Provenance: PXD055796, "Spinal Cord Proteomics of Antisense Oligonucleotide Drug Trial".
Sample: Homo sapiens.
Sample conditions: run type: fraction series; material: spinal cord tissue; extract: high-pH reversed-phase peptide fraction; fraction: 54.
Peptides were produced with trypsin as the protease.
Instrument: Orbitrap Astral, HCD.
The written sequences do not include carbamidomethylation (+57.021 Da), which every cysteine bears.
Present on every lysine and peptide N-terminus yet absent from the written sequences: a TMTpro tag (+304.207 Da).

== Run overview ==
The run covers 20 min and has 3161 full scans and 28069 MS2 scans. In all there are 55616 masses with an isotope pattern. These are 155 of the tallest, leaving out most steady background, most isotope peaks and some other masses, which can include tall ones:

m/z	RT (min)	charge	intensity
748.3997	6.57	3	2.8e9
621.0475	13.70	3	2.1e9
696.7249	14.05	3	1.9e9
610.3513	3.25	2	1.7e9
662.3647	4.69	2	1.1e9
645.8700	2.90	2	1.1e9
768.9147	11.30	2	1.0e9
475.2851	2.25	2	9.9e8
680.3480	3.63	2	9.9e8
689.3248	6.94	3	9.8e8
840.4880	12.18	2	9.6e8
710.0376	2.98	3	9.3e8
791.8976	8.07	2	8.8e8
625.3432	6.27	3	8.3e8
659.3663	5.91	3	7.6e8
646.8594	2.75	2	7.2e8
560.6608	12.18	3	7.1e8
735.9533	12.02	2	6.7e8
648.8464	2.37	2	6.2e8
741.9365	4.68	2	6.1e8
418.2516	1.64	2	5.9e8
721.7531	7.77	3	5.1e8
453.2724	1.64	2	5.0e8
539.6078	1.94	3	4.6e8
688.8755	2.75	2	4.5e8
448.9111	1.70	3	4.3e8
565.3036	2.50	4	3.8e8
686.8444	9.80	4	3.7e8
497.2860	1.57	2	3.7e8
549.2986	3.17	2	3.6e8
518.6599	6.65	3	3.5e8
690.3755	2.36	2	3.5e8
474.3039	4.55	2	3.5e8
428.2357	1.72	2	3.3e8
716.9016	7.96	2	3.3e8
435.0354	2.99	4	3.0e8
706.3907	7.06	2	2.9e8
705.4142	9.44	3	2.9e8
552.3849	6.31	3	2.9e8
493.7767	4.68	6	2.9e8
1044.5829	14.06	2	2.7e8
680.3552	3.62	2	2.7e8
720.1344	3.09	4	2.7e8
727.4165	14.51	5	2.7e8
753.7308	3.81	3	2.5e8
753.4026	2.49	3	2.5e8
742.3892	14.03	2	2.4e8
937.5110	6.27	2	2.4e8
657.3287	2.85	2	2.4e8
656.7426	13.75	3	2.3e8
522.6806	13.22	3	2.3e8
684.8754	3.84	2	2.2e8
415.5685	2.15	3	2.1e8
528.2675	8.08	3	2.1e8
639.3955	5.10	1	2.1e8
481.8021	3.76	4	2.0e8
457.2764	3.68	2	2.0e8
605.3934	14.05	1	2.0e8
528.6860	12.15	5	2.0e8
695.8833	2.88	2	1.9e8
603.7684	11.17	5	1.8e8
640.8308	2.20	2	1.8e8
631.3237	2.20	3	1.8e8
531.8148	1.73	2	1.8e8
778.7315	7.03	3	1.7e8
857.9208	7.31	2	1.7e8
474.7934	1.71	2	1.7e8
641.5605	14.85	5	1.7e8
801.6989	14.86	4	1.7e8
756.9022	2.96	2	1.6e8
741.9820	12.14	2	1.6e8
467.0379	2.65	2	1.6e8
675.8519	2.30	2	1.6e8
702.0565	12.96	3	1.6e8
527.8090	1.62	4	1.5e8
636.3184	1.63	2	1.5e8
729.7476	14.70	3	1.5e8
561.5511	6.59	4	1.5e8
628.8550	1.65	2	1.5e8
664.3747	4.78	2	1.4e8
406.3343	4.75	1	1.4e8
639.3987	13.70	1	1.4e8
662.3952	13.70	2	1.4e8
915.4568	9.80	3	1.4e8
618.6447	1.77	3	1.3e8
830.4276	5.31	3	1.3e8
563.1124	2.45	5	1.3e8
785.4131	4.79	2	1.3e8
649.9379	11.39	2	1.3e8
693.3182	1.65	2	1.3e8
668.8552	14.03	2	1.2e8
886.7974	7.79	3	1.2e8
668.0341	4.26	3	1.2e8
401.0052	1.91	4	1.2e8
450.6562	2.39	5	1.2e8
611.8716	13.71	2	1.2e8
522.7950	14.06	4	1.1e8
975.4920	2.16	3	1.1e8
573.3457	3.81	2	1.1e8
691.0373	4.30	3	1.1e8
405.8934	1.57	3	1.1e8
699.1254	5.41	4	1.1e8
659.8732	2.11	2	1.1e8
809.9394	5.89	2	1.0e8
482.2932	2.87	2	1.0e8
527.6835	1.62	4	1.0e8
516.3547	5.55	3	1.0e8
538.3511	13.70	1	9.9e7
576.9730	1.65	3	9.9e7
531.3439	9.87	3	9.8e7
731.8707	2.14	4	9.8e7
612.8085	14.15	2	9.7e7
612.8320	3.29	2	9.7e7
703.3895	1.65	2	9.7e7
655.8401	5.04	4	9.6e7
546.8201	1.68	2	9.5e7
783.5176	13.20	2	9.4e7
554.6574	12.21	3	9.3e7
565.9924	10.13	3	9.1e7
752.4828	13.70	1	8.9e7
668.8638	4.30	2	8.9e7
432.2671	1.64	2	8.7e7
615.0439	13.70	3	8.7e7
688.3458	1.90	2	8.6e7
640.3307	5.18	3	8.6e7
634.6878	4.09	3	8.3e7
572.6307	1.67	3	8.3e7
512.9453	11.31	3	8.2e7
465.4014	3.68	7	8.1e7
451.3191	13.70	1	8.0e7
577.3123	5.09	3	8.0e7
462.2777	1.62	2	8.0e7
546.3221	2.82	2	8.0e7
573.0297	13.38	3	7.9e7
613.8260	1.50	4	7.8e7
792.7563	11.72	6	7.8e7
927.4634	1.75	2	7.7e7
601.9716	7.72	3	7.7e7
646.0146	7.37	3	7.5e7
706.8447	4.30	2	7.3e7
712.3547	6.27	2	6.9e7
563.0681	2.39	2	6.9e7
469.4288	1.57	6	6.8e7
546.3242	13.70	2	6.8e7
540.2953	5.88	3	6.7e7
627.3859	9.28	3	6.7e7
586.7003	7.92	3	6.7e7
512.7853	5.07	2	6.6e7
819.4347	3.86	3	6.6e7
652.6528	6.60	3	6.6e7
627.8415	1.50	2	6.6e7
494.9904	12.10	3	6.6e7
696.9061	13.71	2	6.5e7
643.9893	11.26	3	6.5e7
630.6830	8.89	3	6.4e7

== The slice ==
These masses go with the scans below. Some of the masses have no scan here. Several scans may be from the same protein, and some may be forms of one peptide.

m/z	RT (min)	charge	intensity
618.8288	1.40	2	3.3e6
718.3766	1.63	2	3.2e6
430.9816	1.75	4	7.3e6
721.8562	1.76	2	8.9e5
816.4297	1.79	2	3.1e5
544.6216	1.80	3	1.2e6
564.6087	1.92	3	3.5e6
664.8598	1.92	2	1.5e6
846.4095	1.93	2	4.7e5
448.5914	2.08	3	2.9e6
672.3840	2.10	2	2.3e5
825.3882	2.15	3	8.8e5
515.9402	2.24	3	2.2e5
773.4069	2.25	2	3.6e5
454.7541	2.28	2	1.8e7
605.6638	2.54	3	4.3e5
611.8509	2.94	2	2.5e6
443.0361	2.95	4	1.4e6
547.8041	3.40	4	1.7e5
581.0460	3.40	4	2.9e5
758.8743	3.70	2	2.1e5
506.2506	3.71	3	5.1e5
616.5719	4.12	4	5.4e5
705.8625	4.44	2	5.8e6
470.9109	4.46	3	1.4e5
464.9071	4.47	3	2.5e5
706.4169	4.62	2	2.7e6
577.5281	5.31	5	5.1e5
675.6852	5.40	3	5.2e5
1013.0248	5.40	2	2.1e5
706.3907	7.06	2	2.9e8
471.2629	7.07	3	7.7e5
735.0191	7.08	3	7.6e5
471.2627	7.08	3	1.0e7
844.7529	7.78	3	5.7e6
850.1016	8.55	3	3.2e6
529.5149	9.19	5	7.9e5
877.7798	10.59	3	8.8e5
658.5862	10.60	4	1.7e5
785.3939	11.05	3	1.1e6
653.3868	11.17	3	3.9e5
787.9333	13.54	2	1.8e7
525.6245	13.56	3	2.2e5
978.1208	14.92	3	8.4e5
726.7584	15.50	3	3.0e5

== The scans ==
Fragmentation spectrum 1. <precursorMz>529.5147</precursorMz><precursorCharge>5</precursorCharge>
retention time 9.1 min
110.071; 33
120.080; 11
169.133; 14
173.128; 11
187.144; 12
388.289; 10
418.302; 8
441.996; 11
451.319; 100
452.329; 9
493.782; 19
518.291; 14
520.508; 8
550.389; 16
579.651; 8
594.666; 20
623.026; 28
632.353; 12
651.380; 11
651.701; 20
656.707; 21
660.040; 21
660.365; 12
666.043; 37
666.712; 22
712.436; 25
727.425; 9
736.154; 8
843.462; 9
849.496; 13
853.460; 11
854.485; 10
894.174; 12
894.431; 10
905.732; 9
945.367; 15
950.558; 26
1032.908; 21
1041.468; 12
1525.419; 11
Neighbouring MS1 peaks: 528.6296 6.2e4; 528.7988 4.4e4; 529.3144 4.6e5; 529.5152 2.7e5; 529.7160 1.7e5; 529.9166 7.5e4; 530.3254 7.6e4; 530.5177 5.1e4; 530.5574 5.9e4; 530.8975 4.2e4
Peak assignments: y1 = 451.319, y2 = 550.389, b1 = 418.302, b3 = 712.436, b4 = 849.496, b5(2+) = 493.782, b12(3+) = 594.666, b13(3+) = 632.353, b14(3+) = 666.043, immonium H = 110.071, immonium F = 120.080
Proposed sequence: IFFHHLDNLRPSLTPVK at M+1 - 0.99
Protein: WD repeat and FYVE domain-containing protein 3 (WDFY3, Q8IZQ1)

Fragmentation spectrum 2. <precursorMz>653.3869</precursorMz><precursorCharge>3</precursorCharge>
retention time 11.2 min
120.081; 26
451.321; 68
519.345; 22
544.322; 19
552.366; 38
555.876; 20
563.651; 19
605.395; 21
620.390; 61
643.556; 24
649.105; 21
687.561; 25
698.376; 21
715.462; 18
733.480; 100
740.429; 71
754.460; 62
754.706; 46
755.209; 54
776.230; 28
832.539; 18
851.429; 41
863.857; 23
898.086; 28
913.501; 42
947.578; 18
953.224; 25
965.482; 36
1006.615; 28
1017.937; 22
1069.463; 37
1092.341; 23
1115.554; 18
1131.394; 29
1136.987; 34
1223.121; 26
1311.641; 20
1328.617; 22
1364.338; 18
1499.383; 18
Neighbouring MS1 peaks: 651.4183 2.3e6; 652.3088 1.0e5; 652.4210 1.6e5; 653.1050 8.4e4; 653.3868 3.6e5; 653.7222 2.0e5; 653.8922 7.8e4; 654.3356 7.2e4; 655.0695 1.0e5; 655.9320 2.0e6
Peak assignments: y1 = 451.321, y2 = 552.366, y4 = 740.429, b2 = 519.345, b3 = 620.390, b4 = 733.480, b5 = 832.539, b6 = 947.578, b4-18 = 715.462
Proposed sequence: TLTLVDTGIGMTK - 0.55 / TLTIVDTGIGMTK - 0.45
I/L variants: identical fragment masses.
Protein: Heat shock protein HSP 90-beta (HSP90AB1, P08238) (or a close relative)

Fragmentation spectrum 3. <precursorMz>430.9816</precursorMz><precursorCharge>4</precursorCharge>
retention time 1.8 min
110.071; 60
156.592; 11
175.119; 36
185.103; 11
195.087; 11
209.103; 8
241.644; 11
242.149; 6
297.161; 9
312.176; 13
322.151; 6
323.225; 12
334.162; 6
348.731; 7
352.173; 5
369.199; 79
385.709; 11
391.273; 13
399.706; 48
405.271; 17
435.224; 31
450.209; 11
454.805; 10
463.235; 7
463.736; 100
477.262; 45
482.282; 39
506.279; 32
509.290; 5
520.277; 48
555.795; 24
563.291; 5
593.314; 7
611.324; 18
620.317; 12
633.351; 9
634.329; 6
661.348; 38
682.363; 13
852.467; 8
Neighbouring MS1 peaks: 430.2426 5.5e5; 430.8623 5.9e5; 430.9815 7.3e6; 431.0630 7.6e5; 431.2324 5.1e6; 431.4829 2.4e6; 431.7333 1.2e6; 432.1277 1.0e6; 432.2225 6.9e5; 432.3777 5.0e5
Peak assignments: y1 = 175.119, y2 = 312.176, y2(2+) = 156.592, y3 = 369.199, y3(2+) = 185.103, y4 = 482.282, y4(2+) = 241.644, y5 = 611.324, y6 = 682.363, y8 = 852.467, b2 = 477.262, b4 = 661.348, b5(2+) = 399.706, b6(2+) = 435.224, b7(2+) = 463.736, b8(2+) = 520.277, b9(2+) = 555.795, b10(2+) = 620.317, y3-17 = 352.173, y5-18 = 593.314, y5-18(2+) = 297.161, a4 = 633.351, internal GH = 195.087, internal AH = 209.103, internal AGL = 242.149, internal P[+15.9949]AH = 322.151, internal P[+15.9949]AHAG = 450.209, internal P[+15.9949]AHAGL = 563.291, immonium H = 110.071
Proposed sequence: GDP[+15.9949]AHAGLAELGHR - 0.75
Protein: Pre-B-cell leukemia transcription factor-interacting protein 1 (PBXIP1, Q96AQ6), if the peptide is right

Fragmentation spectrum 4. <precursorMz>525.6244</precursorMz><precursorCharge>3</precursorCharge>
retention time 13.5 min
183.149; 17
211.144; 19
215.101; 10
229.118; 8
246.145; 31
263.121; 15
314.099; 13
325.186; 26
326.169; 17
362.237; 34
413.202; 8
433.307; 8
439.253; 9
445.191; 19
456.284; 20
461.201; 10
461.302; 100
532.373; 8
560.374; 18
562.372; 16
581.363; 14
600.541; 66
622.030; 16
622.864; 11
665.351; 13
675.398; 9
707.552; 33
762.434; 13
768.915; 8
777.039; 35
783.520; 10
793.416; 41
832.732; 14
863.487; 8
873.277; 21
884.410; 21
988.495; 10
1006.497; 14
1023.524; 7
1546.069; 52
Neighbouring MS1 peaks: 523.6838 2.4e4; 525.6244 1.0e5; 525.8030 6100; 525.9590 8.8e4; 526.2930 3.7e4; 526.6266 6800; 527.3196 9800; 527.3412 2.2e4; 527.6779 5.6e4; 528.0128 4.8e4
Peak assignments: y2 = 246.145, y4 = 456.284, b1 = 362.237, b2 = 461.302, b3 = 560.374, b4 = 675.398, b5 = 762.434, b7 = 1006.497, y2-17 = 229.118, y4-17 = 439.253, b7-18 = 988.495, a2 = 433.307, a3 = 532.373, internal PLN = 325.186, internal DLP = 326.169, internal SEDL = 445.191
Proposed sequence: GVVDSEDLPLNI - 0.98
Protein: Heat shock protein HSP 90-beta (HSP90AB1, P08238) (or a close relative)

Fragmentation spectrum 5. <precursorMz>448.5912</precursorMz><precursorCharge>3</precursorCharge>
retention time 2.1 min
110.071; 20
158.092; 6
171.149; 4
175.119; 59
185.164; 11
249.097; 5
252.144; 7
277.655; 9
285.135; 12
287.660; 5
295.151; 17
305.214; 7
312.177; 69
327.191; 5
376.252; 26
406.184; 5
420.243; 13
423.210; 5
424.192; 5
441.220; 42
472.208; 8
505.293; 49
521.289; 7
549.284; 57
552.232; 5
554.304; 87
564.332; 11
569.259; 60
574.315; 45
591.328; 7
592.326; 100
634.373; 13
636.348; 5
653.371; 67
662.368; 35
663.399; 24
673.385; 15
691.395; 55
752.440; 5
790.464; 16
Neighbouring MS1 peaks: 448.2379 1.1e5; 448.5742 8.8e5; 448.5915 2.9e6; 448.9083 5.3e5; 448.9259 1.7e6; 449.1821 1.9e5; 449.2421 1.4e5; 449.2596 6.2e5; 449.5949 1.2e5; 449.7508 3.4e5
Peak assignments: y1 = 175.119, y2 = 312.177, y3 = 441.220, y4 = 554.304, y4(2+) = 277.655, y5 = 653.371, y5(2+) = 327.191, y6 = 752.440, y7(2+) = 420.243, b1 = 376.252, b2 = 505.293, b3 = 592.326, b4 = 691.395, b5 = 790.464, y1-17 = 158.092, y2-17 = 295.151, y3-18 = 423.210, y3-17 = 424.192, y5-17 = 636.348, b3-18 = 574.315, b4-18 = 673.385, a3 = 564.332, a4 = 663.399, immonium H = 110.071, whole tag = 305.214
Proposed sequence: AESVVLEHR - 0.99
Protein: Chitinase domain-containing protein 1 (CHID1, Q9BWS9)

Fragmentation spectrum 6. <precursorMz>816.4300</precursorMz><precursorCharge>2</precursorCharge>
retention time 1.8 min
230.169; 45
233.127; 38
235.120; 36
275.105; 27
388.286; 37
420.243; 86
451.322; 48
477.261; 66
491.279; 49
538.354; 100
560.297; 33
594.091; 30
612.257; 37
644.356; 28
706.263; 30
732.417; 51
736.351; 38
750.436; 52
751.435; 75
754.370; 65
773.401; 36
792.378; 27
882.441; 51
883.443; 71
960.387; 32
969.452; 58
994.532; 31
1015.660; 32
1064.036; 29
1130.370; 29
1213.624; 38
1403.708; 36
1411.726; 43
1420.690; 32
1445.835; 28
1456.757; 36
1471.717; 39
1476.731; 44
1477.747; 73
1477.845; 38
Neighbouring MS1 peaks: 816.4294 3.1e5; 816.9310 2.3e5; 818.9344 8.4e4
Peak assignments: y1 = 451.322, y2 = 538.354, y4 = 750.436, b1 = 420.243, b2 = 477.261, b4 = 754.370, b5 = 882.441, y4-18 = 732.417, b4-18 = 736.351
Proposed sequence: DGYNQPDSK - 0.99
Protein: Heterogeneous nuclear ribonucleoprotein R (HNRNPR, O43390) (or a close relative)

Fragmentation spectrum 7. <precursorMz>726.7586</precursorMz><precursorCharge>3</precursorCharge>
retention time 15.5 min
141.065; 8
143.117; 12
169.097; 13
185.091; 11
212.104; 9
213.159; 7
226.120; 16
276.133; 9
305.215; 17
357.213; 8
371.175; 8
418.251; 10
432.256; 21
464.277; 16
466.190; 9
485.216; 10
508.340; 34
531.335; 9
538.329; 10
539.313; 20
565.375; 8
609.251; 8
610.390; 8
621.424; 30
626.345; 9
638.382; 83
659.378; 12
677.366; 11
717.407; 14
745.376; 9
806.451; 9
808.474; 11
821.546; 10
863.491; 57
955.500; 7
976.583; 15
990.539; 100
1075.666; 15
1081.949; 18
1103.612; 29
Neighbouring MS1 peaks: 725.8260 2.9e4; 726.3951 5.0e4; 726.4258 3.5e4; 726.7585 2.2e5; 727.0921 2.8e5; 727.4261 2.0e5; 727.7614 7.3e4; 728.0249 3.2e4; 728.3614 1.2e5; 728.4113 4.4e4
Peak assignments: y5 = 531.335, y6 = 659.378, y7 = 806.451, y9 = 990.539, y10 = 1103.612, b2 = 539.313, b3 = 638.382, b6 = 863.491, b7 = 976.583, b8 = 1075.666, a3 = 610.390, internal PA = 169.097, internal PS = 185.091, internal IV = 213.159, internal PAG = 226.120, internal FQ = 276.133, internal ALTA = 357.213, whole tag = 305.215
Proposed sequence: FSVPAGIVIPSFQALTAR - 0.99
Protein: Apolipoprotein B-100 (APOB, P04114)

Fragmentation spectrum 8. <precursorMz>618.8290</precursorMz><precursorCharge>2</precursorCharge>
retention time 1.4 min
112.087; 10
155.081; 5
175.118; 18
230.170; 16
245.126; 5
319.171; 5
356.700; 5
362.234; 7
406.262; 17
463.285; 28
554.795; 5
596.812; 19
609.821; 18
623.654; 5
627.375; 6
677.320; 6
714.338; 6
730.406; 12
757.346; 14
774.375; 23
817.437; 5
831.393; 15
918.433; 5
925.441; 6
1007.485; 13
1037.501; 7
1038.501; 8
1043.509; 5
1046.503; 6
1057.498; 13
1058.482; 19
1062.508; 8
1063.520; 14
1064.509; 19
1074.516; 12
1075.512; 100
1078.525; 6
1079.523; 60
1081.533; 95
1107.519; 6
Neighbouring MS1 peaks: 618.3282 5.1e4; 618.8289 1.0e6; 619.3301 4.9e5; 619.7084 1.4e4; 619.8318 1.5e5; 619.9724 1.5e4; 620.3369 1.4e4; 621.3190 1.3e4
Peak assignments: y1 = 175.118, y3 = 319.171, y7 = 677.320, y8 = 774.375, y9 = 831.393, b1 = 406.262, b2 = 463.285, b5 = 730.406, b6 = 817.437, y2-17 = 245.126, y8-17 = 757.346, parent-18(2+) = 609.821, immonium R-17 = 112.087
Proposed sequence: TGPP[+15.9949]GSTGSR - 0.70
Protein: Collagen alpha-1(XII) chain (COL12A1, Q99715), if the peptide is right

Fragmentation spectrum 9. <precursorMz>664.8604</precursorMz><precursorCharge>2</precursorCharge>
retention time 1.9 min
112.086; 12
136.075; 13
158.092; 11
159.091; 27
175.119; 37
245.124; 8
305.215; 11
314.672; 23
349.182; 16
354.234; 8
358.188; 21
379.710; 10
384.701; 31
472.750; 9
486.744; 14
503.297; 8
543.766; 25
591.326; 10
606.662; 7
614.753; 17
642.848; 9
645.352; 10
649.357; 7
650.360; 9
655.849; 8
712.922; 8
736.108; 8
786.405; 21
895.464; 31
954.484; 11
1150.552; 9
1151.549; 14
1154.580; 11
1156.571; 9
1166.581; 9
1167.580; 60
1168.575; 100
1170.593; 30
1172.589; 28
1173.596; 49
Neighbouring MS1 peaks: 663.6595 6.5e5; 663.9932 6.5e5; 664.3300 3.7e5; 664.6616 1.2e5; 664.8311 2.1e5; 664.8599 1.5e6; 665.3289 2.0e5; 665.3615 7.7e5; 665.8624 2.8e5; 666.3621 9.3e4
Peak assignments: y1 = 175.119, y4 = 503.297, y7 = 895.464, b5 = 954.484, y1-17 = 158.092, y2-17 = 245.124, b3-18 = 645.352, parent-18(2+) = 655.849, immonium R-17 = 112.086, immonium Y = 136.075, whole tag = 305.215
Proposed sequence: EQTYQLSR - 0.99
Protein: Syntaxin-binding protein 1 (STXBP1, P61764)

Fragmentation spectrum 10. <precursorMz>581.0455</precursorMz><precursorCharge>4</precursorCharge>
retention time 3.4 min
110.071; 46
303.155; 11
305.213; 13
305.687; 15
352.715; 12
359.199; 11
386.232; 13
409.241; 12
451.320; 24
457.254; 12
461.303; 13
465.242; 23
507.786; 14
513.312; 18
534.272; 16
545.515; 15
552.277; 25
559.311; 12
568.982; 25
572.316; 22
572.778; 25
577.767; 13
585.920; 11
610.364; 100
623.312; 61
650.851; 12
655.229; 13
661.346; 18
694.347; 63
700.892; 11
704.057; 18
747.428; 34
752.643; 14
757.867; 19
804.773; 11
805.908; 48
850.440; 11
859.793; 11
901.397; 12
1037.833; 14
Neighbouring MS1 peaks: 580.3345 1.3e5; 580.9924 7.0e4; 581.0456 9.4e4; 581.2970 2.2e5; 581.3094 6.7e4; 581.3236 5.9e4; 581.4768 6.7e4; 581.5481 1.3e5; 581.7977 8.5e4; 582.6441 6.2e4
Peak assignments: y4 = 513.312, y5 = 610.364, y5(2+) = 305.687, y6 = 747.428, y13(2+) = 757.867, b1 = 465.242, b2 = 552.277, b3 = 623.312, b4 = 694.347, immonium H = 110.071, whole tag = 305.213
Proposed sequence: CSAALADEDHSLHPPLQR - 0.90
Protein: WD repeat and FYVE domain-containing protein 3 (WDFY3, Q8IZQ1)

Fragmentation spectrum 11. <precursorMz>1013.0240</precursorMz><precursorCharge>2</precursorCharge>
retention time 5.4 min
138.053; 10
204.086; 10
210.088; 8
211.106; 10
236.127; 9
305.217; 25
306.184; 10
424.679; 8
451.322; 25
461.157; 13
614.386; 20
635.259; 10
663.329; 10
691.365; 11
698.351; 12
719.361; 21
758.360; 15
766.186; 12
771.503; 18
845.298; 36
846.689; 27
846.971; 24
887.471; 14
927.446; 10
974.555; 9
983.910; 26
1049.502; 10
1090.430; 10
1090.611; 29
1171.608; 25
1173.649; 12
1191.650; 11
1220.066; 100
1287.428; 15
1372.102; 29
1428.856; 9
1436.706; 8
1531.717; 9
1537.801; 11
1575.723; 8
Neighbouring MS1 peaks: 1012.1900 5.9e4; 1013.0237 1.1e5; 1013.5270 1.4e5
Peak assignments: y1 = 451.322, y2 = 614.386, y6 = 1090.611, y7 = 1191.650, b4 = 719.361, y7-18 = 1173.649, a4 = 691.365, whole tag = 305.217
Proposed sequence: DANNDTAYIEYK - 0.90
Protein: Disco-interacting protein 2 homolog C (DIP2C, Q9Y2E4)

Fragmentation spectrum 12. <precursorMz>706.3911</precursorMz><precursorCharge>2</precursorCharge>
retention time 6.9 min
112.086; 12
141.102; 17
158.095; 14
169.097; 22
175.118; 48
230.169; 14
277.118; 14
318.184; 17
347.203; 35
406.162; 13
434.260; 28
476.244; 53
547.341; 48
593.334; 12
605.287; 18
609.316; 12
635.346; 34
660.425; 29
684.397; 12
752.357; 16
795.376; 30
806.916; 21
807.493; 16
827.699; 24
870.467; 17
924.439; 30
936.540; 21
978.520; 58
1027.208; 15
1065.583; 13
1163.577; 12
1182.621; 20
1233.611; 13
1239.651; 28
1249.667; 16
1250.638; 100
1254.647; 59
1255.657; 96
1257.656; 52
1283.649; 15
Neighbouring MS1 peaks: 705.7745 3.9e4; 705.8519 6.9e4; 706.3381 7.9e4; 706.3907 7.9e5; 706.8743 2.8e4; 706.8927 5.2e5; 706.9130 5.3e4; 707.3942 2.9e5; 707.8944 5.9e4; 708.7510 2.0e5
Peak assignments: y1 = 175.118, y3 = 347.203, y4 = 476.244, y5 = 605.287, y6 = 752.357, y8 = 978.520, b1 = 434.260, b2 = 547.341, b3 = 660.425, b4 = 807.493, b5 = 936.540, b6 = 1065.583, y1-17 = 158.095, internal FEE = 406.162, immonium R-17 = 112.086
Proposed sequence: ELIFEETAR - 0.99
Protein: Mitogen-activated protein kinase 1 (MAPK1, P28482)

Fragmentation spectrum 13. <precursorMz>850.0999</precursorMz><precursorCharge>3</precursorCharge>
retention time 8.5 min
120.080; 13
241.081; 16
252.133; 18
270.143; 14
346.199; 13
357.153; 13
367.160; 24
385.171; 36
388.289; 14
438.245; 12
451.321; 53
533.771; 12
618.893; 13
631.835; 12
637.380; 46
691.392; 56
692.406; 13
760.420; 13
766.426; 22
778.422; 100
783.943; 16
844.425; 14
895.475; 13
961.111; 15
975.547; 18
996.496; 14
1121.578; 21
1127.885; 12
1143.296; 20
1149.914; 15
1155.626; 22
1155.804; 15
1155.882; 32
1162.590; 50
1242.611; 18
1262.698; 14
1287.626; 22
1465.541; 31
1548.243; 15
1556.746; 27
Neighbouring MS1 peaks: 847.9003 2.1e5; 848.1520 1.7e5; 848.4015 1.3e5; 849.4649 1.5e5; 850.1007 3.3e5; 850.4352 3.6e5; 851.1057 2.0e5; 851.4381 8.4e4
Peak assignments: y1 = 451.321, y3 = 637.380, y4 = 766.426, y5 = 895.475, y9 = 1287.626, b4 = 691.392, b5 = 778.422, b9 = 1162.590, y7-17(2+) = 533.771, b5-18 = 760.420, parent-17(3+) = 844.425, internal PAT-18 = 252.133, internal PAT = 270.143, internal ESPA = 385.171, immonium F = 120.080
Proposed sequence: GSLESPATDVFGSTEEGEK - 0.90
Protein: 26S proteasome non-ATPase regulatory subunit 12 (PSMD12, O00232)

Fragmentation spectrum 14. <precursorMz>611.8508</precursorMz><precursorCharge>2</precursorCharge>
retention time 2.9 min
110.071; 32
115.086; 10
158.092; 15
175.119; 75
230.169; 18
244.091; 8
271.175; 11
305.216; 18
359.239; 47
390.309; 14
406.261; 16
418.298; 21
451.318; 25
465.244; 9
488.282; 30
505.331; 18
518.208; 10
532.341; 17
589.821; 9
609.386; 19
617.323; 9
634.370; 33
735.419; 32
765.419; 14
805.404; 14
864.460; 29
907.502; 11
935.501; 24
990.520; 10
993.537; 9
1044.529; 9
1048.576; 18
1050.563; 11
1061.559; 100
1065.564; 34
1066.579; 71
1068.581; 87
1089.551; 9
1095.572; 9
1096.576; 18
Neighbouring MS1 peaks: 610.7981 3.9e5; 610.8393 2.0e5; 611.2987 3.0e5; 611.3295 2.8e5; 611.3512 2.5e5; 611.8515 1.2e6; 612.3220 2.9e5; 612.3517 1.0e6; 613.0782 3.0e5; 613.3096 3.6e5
Peak assignments: y1 = 175.119, y3 = 359.239, y4 = 488.282, y5 = 617.323, y7 = 805.404, b1 = 418.298, b2 = 505.331, b4 = 735.419, b5 = 864.460, b6 = 935.501, b7 = 1048.576, y1-17 = 158.092, y2-17 = 271.175, a6 = 907.502, whole tag = 305.216
Proposed sequence: ISTEEAIR - 0.99
Protein: Desmoplakin (DSP, P15924)

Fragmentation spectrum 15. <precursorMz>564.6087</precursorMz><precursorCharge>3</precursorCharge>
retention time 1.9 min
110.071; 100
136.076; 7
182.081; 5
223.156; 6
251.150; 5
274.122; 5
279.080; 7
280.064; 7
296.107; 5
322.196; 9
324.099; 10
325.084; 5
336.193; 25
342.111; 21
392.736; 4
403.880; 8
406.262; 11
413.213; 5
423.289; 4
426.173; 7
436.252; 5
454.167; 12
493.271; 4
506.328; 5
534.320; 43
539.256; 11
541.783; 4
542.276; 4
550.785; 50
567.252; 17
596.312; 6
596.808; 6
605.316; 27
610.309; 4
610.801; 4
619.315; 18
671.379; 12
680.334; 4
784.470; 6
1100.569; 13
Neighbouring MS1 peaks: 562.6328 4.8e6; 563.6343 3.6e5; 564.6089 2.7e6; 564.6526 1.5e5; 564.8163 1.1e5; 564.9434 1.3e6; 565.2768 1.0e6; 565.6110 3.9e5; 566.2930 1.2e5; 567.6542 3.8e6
Peak assignments: y1 = 182.081, y2 = 342.111, b1 = 406.262, b2 = 534.320, b3 = 671.379, b3(2+) = 336.193, b4 = 784.470, b4(2+) = 392.736, b5(2+) = 436.252, b6(2+) = 493.271, b7 = 1100.569, b7(2+) = 550.785, b8(2+) = 619.315, y2-18 = 324.099, b7-18(2+) = 541.783, b7-17(2+) = 542.276, b8-18(2+) = 610.309, b8-17(2+) = 610.801, a2 = 506.328, internal HL-28 = 223.156, internal HL = 251.150, internal IC = 274.122, internal SNDH = 454.167, immonium H = 110.071, immonium Y = 136.076
Proposed sequence: TQHLSNDHICY - 0.99
Protein: Mitogen-activated protein kinase 1 (MAPK1, P28482)

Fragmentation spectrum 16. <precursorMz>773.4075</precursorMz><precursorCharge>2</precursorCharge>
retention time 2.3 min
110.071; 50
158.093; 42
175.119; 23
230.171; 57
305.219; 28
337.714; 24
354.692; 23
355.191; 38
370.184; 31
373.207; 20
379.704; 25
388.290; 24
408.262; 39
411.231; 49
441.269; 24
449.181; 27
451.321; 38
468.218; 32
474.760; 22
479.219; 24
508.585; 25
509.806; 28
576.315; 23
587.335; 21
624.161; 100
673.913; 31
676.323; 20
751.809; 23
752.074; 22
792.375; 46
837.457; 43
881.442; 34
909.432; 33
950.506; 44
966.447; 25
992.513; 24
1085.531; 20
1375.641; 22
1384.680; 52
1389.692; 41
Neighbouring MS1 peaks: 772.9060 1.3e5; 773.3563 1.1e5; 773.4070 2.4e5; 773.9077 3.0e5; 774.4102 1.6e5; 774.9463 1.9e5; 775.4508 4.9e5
Peak assignments: y1 = 451.321, y5 = 837.457, b6 = 909.432, b7 = 966.447, b3-18 = 576.315, a1 = 408.262
Proposed sequence: MGTDAEGEK - 0.98
Protein: Syntaxin-binding protein 1 (STXBP1, P61764)

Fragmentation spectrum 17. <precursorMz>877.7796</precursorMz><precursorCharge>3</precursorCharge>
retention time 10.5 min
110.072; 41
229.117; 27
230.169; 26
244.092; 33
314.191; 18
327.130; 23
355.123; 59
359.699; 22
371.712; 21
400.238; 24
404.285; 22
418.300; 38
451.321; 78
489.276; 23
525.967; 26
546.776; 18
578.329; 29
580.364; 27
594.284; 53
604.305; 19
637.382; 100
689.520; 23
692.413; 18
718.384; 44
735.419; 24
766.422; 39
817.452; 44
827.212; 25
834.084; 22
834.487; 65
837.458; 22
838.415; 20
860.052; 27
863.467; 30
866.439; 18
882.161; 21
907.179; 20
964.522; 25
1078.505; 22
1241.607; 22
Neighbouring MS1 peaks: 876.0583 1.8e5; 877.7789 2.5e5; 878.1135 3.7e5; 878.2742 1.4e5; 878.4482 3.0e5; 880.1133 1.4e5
Peak assignments: y1 = 451.321, y2 = 580.364, y3 = 637.382, y4 = 766.422, y5 = 837.458, y9 = 1241.607, b1 = 418.300, b2 = 578.329, b3 = 735.419, b4 = 834.487, y8-18(2+) = 546.776, b3-17 = 718.384, b3-17(2+) = 359.699, b4-17 = 817.452, internal VE = 229.117, internal QD = 244.092
Proposed sequence: LCR[+0.9840]VEQDLAMGTDAEGEK - 0.90
Protein: Syntaxin-binding protein 1 (STXBP1, P61764)

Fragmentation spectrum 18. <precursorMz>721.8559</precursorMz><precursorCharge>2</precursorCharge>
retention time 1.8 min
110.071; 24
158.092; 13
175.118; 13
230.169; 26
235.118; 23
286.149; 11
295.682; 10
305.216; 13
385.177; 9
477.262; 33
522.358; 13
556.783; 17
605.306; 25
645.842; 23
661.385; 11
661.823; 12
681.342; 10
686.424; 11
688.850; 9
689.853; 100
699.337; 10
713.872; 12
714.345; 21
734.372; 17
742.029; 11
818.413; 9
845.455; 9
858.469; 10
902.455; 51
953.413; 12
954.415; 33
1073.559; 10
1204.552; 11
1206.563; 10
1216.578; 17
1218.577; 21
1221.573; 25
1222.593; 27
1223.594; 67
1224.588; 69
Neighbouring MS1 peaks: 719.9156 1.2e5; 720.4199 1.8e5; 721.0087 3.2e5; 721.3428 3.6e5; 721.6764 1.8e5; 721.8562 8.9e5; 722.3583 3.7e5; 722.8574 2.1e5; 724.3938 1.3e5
Peak assignments: y1 = 175.118, b2 = 477.262, b4 = 661.385, y1-17 = 158.092, y8-64 = 902.455, b6-18 = 858.469, b8-64 = 1073.559, parent-64(2+) = 689.853, whole tag = 305.216
Proposed sequence: GDIASQNM[+15.9949]MR - 0.50 / GDIASQNMM[+15.9949]R - 0.40
The doubt is over which residue is modified.
Protein: Collagen alpha-1(XII) chain (COL12A1, Q99715)

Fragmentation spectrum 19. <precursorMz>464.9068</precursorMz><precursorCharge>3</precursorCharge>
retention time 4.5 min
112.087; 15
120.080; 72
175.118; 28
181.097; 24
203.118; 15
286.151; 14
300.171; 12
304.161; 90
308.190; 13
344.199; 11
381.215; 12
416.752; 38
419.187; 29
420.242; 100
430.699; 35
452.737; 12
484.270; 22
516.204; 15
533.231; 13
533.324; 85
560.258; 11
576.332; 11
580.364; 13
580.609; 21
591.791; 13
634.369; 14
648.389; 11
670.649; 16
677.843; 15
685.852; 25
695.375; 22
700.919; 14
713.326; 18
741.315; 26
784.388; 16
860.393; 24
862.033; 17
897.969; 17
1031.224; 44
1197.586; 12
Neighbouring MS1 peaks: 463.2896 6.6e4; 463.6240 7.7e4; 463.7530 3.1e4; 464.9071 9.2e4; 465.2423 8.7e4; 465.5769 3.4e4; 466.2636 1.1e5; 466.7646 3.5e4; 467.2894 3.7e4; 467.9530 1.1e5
Peak assignments: y1 = 175.118, y2 = 304.161, y3 = 419.187, y4 = 533.231, y6 = 713.326, y7 = 860.393, y7(2+) = 430.699, b1 = 420.242, b2 = 533.324, y2-18 = 286.151, y4-17 = 516.204, internal T[-18.0106]P = 181.097, internal IFT[-18.0106] = 344.199, immonium R-17 = 112.087, immonium F = 120.080
Proposed sequence: DIFT[-18.0106]PNDER - 0.85
Protein: Exocyst complex component 1 (EXOC1, Q9NV70)

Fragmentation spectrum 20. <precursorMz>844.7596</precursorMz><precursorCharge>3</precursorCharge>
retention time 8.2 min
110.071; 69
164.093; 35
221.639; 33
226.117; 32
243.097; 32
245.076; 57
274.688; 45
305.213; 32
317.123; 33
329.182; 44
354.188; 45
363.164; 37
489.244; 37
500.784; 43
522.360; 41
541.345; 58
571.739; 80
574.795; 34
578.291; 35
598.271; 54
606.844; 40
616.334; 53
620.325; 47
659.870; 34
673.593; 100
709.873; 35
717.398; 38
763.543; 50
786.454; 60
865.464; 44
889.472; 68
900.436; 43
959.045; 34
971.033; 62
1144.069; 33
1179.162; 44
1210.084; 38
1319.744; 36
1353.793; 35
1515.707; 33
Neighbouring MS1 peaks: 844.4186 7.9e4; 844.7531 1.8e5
Peak assignments: b1(2+) = 221.639, b21(2+) = 1144.069, immonium H = 110.071, whole tag = 305.213
Proposed sequence: HGGPGPGGPEPELSPITEGSEAR - 0.40
Protein: RelA-associated inhibitor (PPP1R13L, Q8WUF5), if the peptide is right

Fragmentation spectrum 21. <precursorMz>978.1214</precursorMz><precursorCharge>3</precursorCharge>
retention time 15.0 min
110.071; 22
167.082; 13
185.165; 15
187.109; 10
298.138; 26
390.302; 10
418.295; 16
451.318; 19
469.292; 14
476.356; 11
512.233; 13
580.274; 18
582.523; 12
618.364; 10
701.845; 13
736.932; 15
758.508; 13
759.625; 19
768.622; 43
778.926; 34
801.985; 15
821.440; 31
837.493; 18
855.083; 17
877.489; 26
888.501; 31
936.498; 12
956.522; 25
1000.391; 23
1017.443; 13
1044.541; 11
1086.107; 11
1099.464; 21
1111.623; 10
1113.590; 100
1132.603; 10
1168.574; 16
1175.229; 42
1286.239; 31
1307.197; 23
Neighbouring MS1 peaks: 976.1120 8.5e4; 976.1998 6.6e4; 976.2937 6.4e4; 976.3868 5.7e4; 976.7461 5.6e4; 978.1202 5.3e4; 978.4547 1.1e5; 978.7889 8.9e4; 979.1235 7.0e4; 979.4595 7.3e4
Peak assignments: y8 = 1044.541, b5 = 1000.391, b6 = 1099.464, immonium H = 110.071
Proposed sequence: MECCDVPAETLYDVLHDIEYR - 0.60
Protein: START domain-containing protein 10 (STARD10, Q9Y365), if the peptide is right

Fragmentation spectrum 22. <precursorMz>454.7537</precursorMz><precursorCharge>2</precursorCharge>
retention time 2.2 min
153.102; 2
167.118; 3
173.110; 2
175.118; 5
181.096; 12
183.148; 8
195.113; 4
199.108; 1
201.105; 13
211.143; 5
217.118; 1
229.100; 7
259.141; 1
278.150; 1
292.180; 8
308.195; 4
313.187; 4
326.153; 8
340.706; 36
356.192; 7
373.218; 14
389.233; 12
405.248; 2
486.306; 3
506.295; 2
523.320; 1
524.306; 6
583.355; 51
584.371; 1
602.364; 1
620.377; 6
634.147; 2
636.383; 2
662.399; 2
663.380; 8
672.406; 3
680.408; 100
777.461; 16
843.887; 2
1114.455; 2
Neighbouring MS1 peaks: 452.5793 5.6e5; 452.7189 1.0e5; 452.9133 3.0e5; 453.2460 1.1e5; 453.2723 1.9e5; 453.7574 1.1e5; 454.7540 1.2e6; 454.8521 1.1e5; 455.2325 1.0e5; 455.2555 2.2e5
Peak assignments: no ion series assigned
Proposed sequence: unassigned

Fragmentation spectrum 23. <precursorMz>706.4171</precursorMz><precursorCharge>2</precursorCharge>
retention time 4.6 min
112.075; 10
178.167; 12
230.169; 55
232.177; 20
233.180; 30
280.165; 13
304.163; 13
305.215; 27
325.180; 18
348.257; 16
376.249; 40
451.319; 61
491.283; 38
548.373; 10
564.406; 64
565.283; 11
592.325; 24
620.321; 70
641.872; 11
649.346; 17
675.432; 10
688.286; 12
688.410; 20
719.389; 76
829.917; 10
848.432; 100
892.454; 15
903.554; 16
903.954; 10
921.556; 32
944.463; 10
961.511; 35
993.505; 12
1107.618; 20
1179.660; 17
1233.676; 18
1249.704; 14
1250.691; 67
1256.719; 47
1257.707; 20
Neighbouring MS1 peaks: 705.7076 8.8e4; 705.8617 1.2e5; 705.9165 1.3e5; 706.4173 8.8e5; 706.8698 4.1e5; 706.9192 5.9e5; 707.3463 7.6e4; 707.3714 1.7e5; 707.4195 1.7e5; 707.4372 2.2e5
Peak assignments: y1 = 451.319, y2 = 564.406, y5 = 921.556, b1 = 376.249, b2 = 491.283, b3 = 620.321, b4 = 719.389, b5 = 848.432, b6 = 961.511, y3-18 = 675.432, y5-18 = 903.554, a1 = 348.257, a3 = 592.325, whole tag = 305.215
Proposed sequence: ADEVELK - 0.99
Protein: Collagen alpha-1(XII) chain (COL12A1, Q99715)

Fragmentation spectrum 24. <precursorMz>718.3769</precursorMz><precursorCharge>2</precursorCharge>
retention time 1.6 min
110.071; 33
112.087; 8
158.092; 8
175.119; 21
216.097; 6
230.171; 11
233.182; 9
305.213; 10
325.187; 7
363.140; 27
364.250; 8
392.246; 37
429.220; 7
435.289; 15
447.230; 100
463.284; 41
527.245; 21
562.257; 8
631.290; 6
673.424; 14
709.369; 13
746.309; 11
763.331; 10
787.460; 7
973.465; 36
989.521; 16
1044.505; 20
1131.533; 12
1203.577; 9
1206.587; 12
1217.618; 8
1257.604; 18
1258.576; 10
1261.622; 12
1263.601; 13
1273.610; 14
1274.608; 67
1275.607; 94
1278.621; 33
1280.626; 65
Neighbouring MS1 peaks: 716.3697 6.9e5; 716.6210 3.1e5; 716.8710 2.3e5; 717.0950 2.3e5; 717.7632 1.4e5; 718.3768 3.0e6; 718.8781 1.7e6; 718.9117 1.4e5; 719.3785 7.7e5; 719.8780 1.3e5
Peak assignments: y1 = 175.119, y4 = 447.230, y5 = 562.257, y7 = 763.331, y9 = 973.465, y10 = 1044.505, b1 = 392.246, b2 = 463.284, b4 = 673.424, b5 = 787.460, b7 = 989.521, b10 = 1261.622, y1-17 = 158.092, y4-18 = 429.220, y7-17 = 746.309, a1 = 364.250, a2 = 435.289, parent-18(2+) = 709.369, internal SQ = 216.097, internal PIN = 325.187, internal PINSD = 527.245, immonium R-17 = 112.087, whole tag = 305.213
Proposed sequence: SAPINSDSQGR - 0.99
Protein: Phosphatidylinositol 5-phosphate 4-kinase type-2 beta (PIP4K2B, P78356)

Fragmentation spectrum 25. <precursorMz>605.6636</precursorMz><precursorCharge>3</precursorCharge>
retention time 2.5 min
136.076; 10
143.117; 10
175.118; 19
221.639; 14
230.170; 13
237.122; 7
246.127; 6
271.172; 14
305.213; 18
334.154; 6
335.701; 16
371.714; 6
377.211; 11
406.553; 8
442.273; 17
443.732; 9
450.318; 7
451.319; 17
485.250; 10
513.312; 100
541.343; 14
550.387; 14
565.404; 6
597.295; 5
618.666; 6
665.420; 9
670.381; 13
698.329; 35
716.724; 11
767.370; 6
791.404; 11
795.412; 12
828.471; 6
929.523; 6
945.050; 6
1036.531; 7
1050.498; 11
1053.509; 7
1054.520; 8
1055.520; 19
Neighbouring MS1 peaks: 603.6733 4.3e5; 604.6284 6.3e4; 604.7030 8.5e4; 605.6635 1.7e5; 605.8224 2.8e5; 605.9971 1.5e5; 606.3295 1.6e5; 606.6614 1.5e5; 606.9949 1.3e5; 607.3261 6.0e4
Peak assignments: y1 = 451.319, y2 = 550.387, y3 = 665.420, y4 = 828.471, y5 = 929.523, b1 = 442.273, b1(2+) = 221.639, b2 = 541.343, b2(2+) = 271.172, b3 = 670.381, b3(2+) = 335.701, b5(2+) = 443.732, b4-18(2+) = 377.211, b6-18(2+) = 485.250, immonium Y = 136.076, whole tag = 305.213
Proposed sequence: HVETN[+0.9840]TYDVK - 0.90
Protein: Advillin (AVIL, O75366)

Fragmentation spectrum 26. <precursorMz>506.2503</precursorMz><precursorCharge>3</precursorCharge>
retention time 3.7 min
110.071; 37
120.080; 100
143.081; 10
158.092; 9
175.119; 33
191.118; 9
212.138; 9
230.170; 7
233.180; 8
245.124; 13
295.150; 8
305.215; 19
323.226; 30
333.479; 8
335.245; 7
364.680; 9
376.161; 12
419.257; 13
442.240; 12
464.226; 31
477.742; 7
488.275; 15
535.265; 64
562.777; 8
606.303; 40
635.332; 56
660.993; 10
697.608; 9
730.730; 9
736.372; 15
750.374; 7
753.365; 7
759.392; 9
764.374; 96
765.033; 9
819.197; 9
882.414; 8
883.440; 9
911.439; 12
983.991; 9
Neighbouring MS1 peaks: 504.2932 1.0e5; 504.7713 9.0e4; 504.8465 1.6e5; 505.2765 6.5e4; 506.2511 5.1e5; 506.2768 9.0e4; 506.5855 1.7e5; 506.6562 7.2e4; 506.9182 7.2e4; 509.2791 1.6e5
Peak assignments: y1 = 175.119, y4 = 464.226, y5 = 535.265, y6 = 606.303, y7 = 753.365, y8 = 882.414, b1 = 419.257, b3 = 635.332, b4 = 764.374, b5 = 911.439, y1-17 = 158.092, y2-17 = 245.124, y3-17 = 376.161, b2-18 = 488.275, internal AA = 143.081, immonium F = 120.080, whole tag = 305.215
Proposed sequence: NSEEFAAAMSR - 0.99
Protein: Apolipoprotein B-100 (APOB, P04114)

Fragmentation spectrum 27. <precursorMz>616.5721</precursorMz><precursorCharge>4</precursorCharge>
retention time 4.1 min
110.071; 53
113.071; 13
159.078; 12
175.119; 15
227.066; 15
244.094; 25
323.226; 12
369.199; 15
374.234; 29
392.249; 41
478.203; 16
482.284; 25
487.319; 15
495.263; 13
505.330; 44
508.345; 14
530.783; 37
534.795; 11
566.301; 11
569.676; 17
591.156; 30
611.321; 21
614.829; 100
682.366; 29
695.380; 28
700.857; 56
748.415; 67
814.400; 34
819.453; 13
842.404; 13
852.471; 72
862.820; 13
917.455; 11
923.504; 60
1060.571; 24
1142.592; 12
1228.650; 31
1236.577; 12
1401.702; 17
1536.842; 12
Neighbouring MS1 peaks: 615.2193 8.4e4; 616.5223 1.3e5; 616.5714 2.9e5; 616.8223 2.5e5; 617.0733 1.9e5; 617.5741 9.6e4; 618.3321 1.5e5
Peak assignments: y1 = 175.119, y3 = 369.199, y4 = 482.284, y5 = 611.321, y6 = 682.366, y8 = 852.471, y9 = 923.504, y10 = 1060.571, y10(2+) = 530.783, y11(2+) = 566.301, y12 = 1228.650, y12(2+) = 614.829, y14(2+) = 700.857, b1 = 392.249, b2 = 505.330, b4 = 748.415, b5 = 819.453, b2-18 = 487.319, internal AS = 159.078, internal QD = 244.094, immonium H = 110.071
Proposed sequence: SLQDASRGDPAHAGLAELGHR at M+1 - 0.90
Protein: Pre-B-cell leukemia transcription factor-interacting protein 1 (PBXIP1, Q96AQ6)

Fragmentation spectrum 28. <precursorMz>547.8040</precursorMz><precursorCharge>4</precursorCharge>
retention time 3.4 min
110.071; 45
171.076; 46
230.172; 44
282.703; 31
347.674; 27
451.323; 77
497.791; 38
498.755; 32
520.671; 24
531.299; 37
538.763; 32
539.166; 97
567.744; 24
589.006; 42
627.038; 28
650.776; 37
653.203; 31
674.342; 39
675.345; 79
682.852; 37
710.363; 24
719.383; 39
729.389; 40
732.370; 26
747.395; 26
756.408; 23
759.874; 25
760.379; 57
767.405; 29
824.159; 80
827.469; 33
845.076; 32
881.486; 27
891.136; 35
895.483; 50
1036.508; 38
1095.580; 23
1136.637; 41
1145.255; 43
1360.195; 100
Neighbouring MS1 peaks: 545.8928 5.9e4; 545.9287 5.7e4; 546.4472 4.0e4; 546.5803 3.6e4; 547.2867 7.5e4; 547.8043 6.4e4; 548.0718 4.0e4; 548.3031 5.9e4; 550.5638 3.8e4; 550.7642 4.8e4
Peak assignments: y1 = 451.323, y2(2+) = 282.703, b9(2+) = 675.345, b10-17(2+) = 710.363, b11-18(2+) = 760.379
Proposed sequence: EVEVDRSETSTSLK - 0.60
Protein: Collagen alpha-1(XII) chain (COL12A1, Q99715), if the peptide is right

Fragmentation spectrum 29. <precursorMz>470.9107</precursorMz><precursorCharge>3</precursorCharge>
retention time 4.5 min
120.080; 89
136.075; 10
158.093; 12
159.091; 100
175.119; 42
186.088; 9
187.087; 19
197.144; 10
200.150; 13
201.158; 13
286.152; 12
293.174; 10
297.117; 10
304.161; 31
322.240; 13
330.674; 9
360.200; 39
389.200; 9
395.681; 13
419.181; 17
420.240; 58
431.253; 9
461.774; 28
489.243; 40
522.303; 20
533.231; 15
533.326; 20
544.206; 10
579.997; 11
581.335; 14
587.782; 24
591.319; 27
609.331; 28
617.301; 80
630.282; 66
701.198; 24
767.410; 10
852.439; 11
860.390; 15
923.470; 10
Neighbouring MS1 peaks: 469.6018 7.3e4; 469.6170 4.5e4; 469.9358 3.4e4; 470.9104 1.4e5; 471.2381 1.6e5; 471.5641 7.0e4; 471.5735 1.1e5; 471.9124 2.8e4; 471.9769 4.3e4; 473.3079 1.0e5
Against scan 19, the neutral mass is about 18.01 Da heavier. Shared peaks include that scan's b1, b2, y1, y2 and y4.
Peak assignments: y1 = 175.119, y2 = 304.161, y4 = 533.231, y5 = 630.282, b1 = 420.240, b2 = 533.326, y1-17 = 158.093, y2-18 = 286.152, y7-18 = 860.390, immonium F = 120.080
Proposed sequence: DIFTPNDER - 0.99
Protein: Exocyst complex component 1 (EXOC1, Q9NV70)

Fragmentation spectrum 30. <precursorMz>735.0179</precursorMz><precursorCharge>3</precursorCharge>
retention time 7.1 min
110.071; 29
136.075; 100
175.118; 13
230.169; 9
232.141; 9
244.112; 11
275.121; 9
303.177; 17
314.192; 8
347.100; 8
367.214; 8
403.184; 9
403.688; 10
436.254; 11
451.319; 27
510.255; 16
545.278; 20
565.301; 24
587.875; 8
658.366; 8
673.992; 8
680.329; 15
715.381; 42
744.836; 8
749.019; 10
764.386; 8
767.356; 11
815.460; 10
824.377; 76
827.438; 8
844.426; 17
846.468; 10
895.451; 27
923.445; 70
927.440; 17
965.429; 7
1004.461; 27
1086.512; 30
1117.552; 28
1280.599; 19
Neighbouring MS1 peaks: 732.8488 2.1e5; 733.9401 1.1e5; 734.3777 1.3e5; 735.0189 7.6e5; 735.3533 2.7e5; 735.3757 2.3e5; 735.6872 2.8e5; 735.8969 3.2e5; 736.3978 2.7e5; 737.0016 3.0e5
Peak assignments: y1 = 175.118, y2 = 232.141, y3 = 303.177, y5 = 545.278, y6 = 658.366, y7 = 715.381, y8 = 844.426, y9 = 1004.461, y10 = 1117.552, y11 = 1280.599, b1 = 436.254, b2 = 565.301, b3 = 680.329, b4 = 767.356, b5 = 824.377, b6 = 923.445, b7 = 1086.512, a6 = 895.451, internal CEG = 347.100, immonium Y = 136.075
Proposed sequence: MEDSGVYLCEGINQAGR - 0.99
Protein: Vascular cell adhesion protein 1 (VCAM1, P19320)

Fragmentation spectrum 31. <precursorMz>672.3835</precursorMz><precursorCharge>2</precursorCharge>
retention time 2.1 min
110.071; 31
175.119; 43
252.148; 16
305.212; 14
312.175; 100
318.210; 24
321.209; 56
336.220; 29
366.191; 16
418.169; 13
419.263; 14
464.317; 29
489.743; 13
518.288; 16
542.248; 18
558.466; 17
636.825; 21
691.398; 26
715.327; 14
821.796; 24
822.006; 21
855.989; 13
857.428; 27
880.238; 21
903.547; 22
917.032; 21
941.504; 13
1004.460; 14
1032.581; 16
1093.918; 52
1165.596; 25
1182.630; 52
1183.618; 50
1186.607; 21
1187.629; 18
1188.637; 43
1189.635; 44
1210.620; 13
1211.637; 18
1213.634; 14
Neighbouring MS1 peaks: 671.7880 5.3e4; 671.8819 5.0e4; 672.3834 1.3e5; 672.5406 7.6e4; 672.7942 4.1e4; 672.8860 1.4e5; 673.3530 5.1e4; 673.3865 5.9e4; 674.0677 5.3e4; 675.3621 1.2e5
Same neutral mass as scan 5, at another charge and at about the same time. Shared peaks include that scan's b4, y1 and y2.
Peak assignments: y1 = 175.119, y2 = 312.175, b4 = 691.398, b6 = 903.547, b7 = 1032.581, immonium H = 110.071, whole tag = 305.212
Proposed sequence: AESVVLEHR - 0.98
Protein: Chitinase domain-containing protein 1 (CHID1, Q9BWS9)

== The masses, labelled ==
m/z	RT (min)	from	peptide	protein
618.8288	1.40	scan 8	TGPP[+15.9949]GSTGSR (uncertain)	COL12A1, if the peptide is right
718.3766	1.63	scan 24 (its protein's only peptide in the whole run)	SAPINSDSQGR	PIP4K2B (rests on one peptide)
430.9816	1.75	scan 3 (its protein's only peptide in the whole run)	GDP[+15.9949]AHAGLAELGHR (uncertain)	PBXIP1, if the peptide is right (rests on one peptide)
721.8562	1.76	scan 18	GDIASQNM[+15.9949]MR (site uncertain)	COL12A1
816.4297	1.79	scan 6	DGYNQPDSK	HNRNPR (or a close relative)
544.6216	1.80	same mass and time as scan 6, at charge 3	DGYNQPDSK	HNRNPR (or a close relative)
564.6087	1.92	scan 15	TQHLSNDHICY	MAPK1
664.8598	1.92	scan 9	EQTYQLSR	STXBP1
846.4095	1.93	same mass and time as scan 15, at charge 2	TQHLSNDHICY	MAPK1
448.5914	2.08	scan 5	AESVVLEHR	CHID1
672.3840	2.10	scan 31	AESVVLEHR	CHID1
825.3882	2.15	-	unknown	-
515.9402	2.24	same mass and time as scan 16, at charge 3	MGTDAEGEK	STXBP1
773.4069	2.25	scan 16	MGTDAEGEK	STXBP1
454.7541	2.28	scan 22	unknown	-
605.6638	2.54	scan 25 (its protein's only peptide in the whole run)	HVETN[+0.9840]TYDVK	AVIL (rests on one peptide)
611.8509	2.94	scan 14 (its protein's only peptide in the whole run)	ISTEEAIR	DSP (rests on one peptide)
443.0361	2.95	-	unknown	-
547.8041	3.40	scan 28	EVEVDRSETSTSLK (uncertain)	COL12A1, if the peptide is right
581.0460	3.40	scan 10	CSAALADEDHSLHPPLQR	WDFY3
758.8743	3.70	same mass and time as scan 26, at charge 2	NSEEFAAAMSR	APOB
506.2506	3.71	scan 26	NSEEFAAAMSR	APOB
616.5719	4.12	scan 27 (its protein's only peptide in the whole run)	SLQDASRGDPAHAGLAELGHR at M+1	PBXIP1 (rests on one peptide)
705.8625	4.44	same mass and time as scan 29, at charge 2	DIFTPNDER	EXOC1
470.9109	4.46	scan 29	DIFTPNDER	EXOC1
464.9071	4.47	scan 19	DIFT[-18.0106]PNDER	EXOC1
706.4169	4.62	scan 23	ADEVELK	COL12A1
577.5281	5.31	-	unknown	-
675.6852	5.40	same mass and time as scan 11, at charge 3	DANNDTAYIEYK	DIP2C
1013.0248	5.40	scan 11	DANNDTAYIEYK	DIP2C
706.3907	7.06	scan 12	ELIFEETAR	MAPK1
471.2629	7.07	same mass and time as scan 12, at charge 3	ELIFEETAR	MAPK1
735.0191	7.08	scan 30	MEDSGVYLCEGINQAGR	VCAM1
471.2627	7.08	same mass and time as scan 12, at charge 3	ELIFEETAR	MAPK1
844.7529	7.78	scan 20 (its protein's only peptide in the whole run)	HGGPGPGGPEPELSPITEGSEAR (only a guess)	PPP1R13L, if the peptide is right (rests on one peptide)
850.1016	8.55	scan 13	GSLESPATDVFGSTEEGEK	PSMD12
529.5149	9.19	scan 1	IFFHHLDNLRPSLTPVK at M+1	WDFY3
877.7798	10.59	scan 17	LCR[+0.9840]VEQDLAMGTDAEGEK	STXBP1
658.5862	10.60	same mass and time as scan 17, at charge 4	LCR[+0.9840]VEQDLAMGTDAEGEK	STXBP1
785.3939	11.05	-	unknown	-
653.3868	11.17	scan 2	TLTLVDTGIGMTK (I or L uncertain)	HSP90AB1 (or a close relative)
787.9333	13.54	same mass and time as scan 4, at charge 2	GVVDSEDLPLNI	HSP90AB1 (or a close relative)
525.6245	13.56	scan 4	GVVDSEDLPLNI	HSP90AB1 (or a close relative)
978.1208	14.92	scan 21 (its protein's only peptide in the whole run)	MECCDVPAETLYDVLHDIEYR (uncertain)	STARD10, if the peptide is right (rests on one peptide)
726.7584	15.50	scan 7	FSVPAGIVIPSFQALTAR	APOB

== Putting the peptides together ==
- Scans 1 and 10: 2 peptides of WD repeat and FYVE domain-containing protein 3 (WDFY3, Q8IZQ1). These scans cover residues 908-925 and 3000-3016 of its 3526 residues.
- Scans 2 and 4: 2 peptides of Heat shock protein HSP 90-beta (HSP90AB1, P08238). These scans cover residues 83-95 and 379-390 of its 724 residues. Each could also come from a close relative.
- Scans 7 and 26: 2 peptides of Apolipoprotein B-100 (APOB, P04114). These scans cover residues 118-128 and 3869-3886 of its 4563 residues.
- Scans 9, 16 and 17: 3 peptides of Syntaxin-binding protein 1 (STXBP1, P61764). These scans cover residues 365-382 and 470-477 of its 594 residues.
- Scans 12 and 15: 2 peptides of Mitogen-activated protein kinase 1 (MAPK1, P28482). These scans cover residues 118-128 and 345-353 of its 360 residues.
- Scans 18 and 23: 2 peptides of Collagen alpha-1(XII) chain (COL12A1, Q99715). These scans cover residues 1338-1344 and 2896-2905 of its 3063 residues. Scans 8 and 28 may belong here too.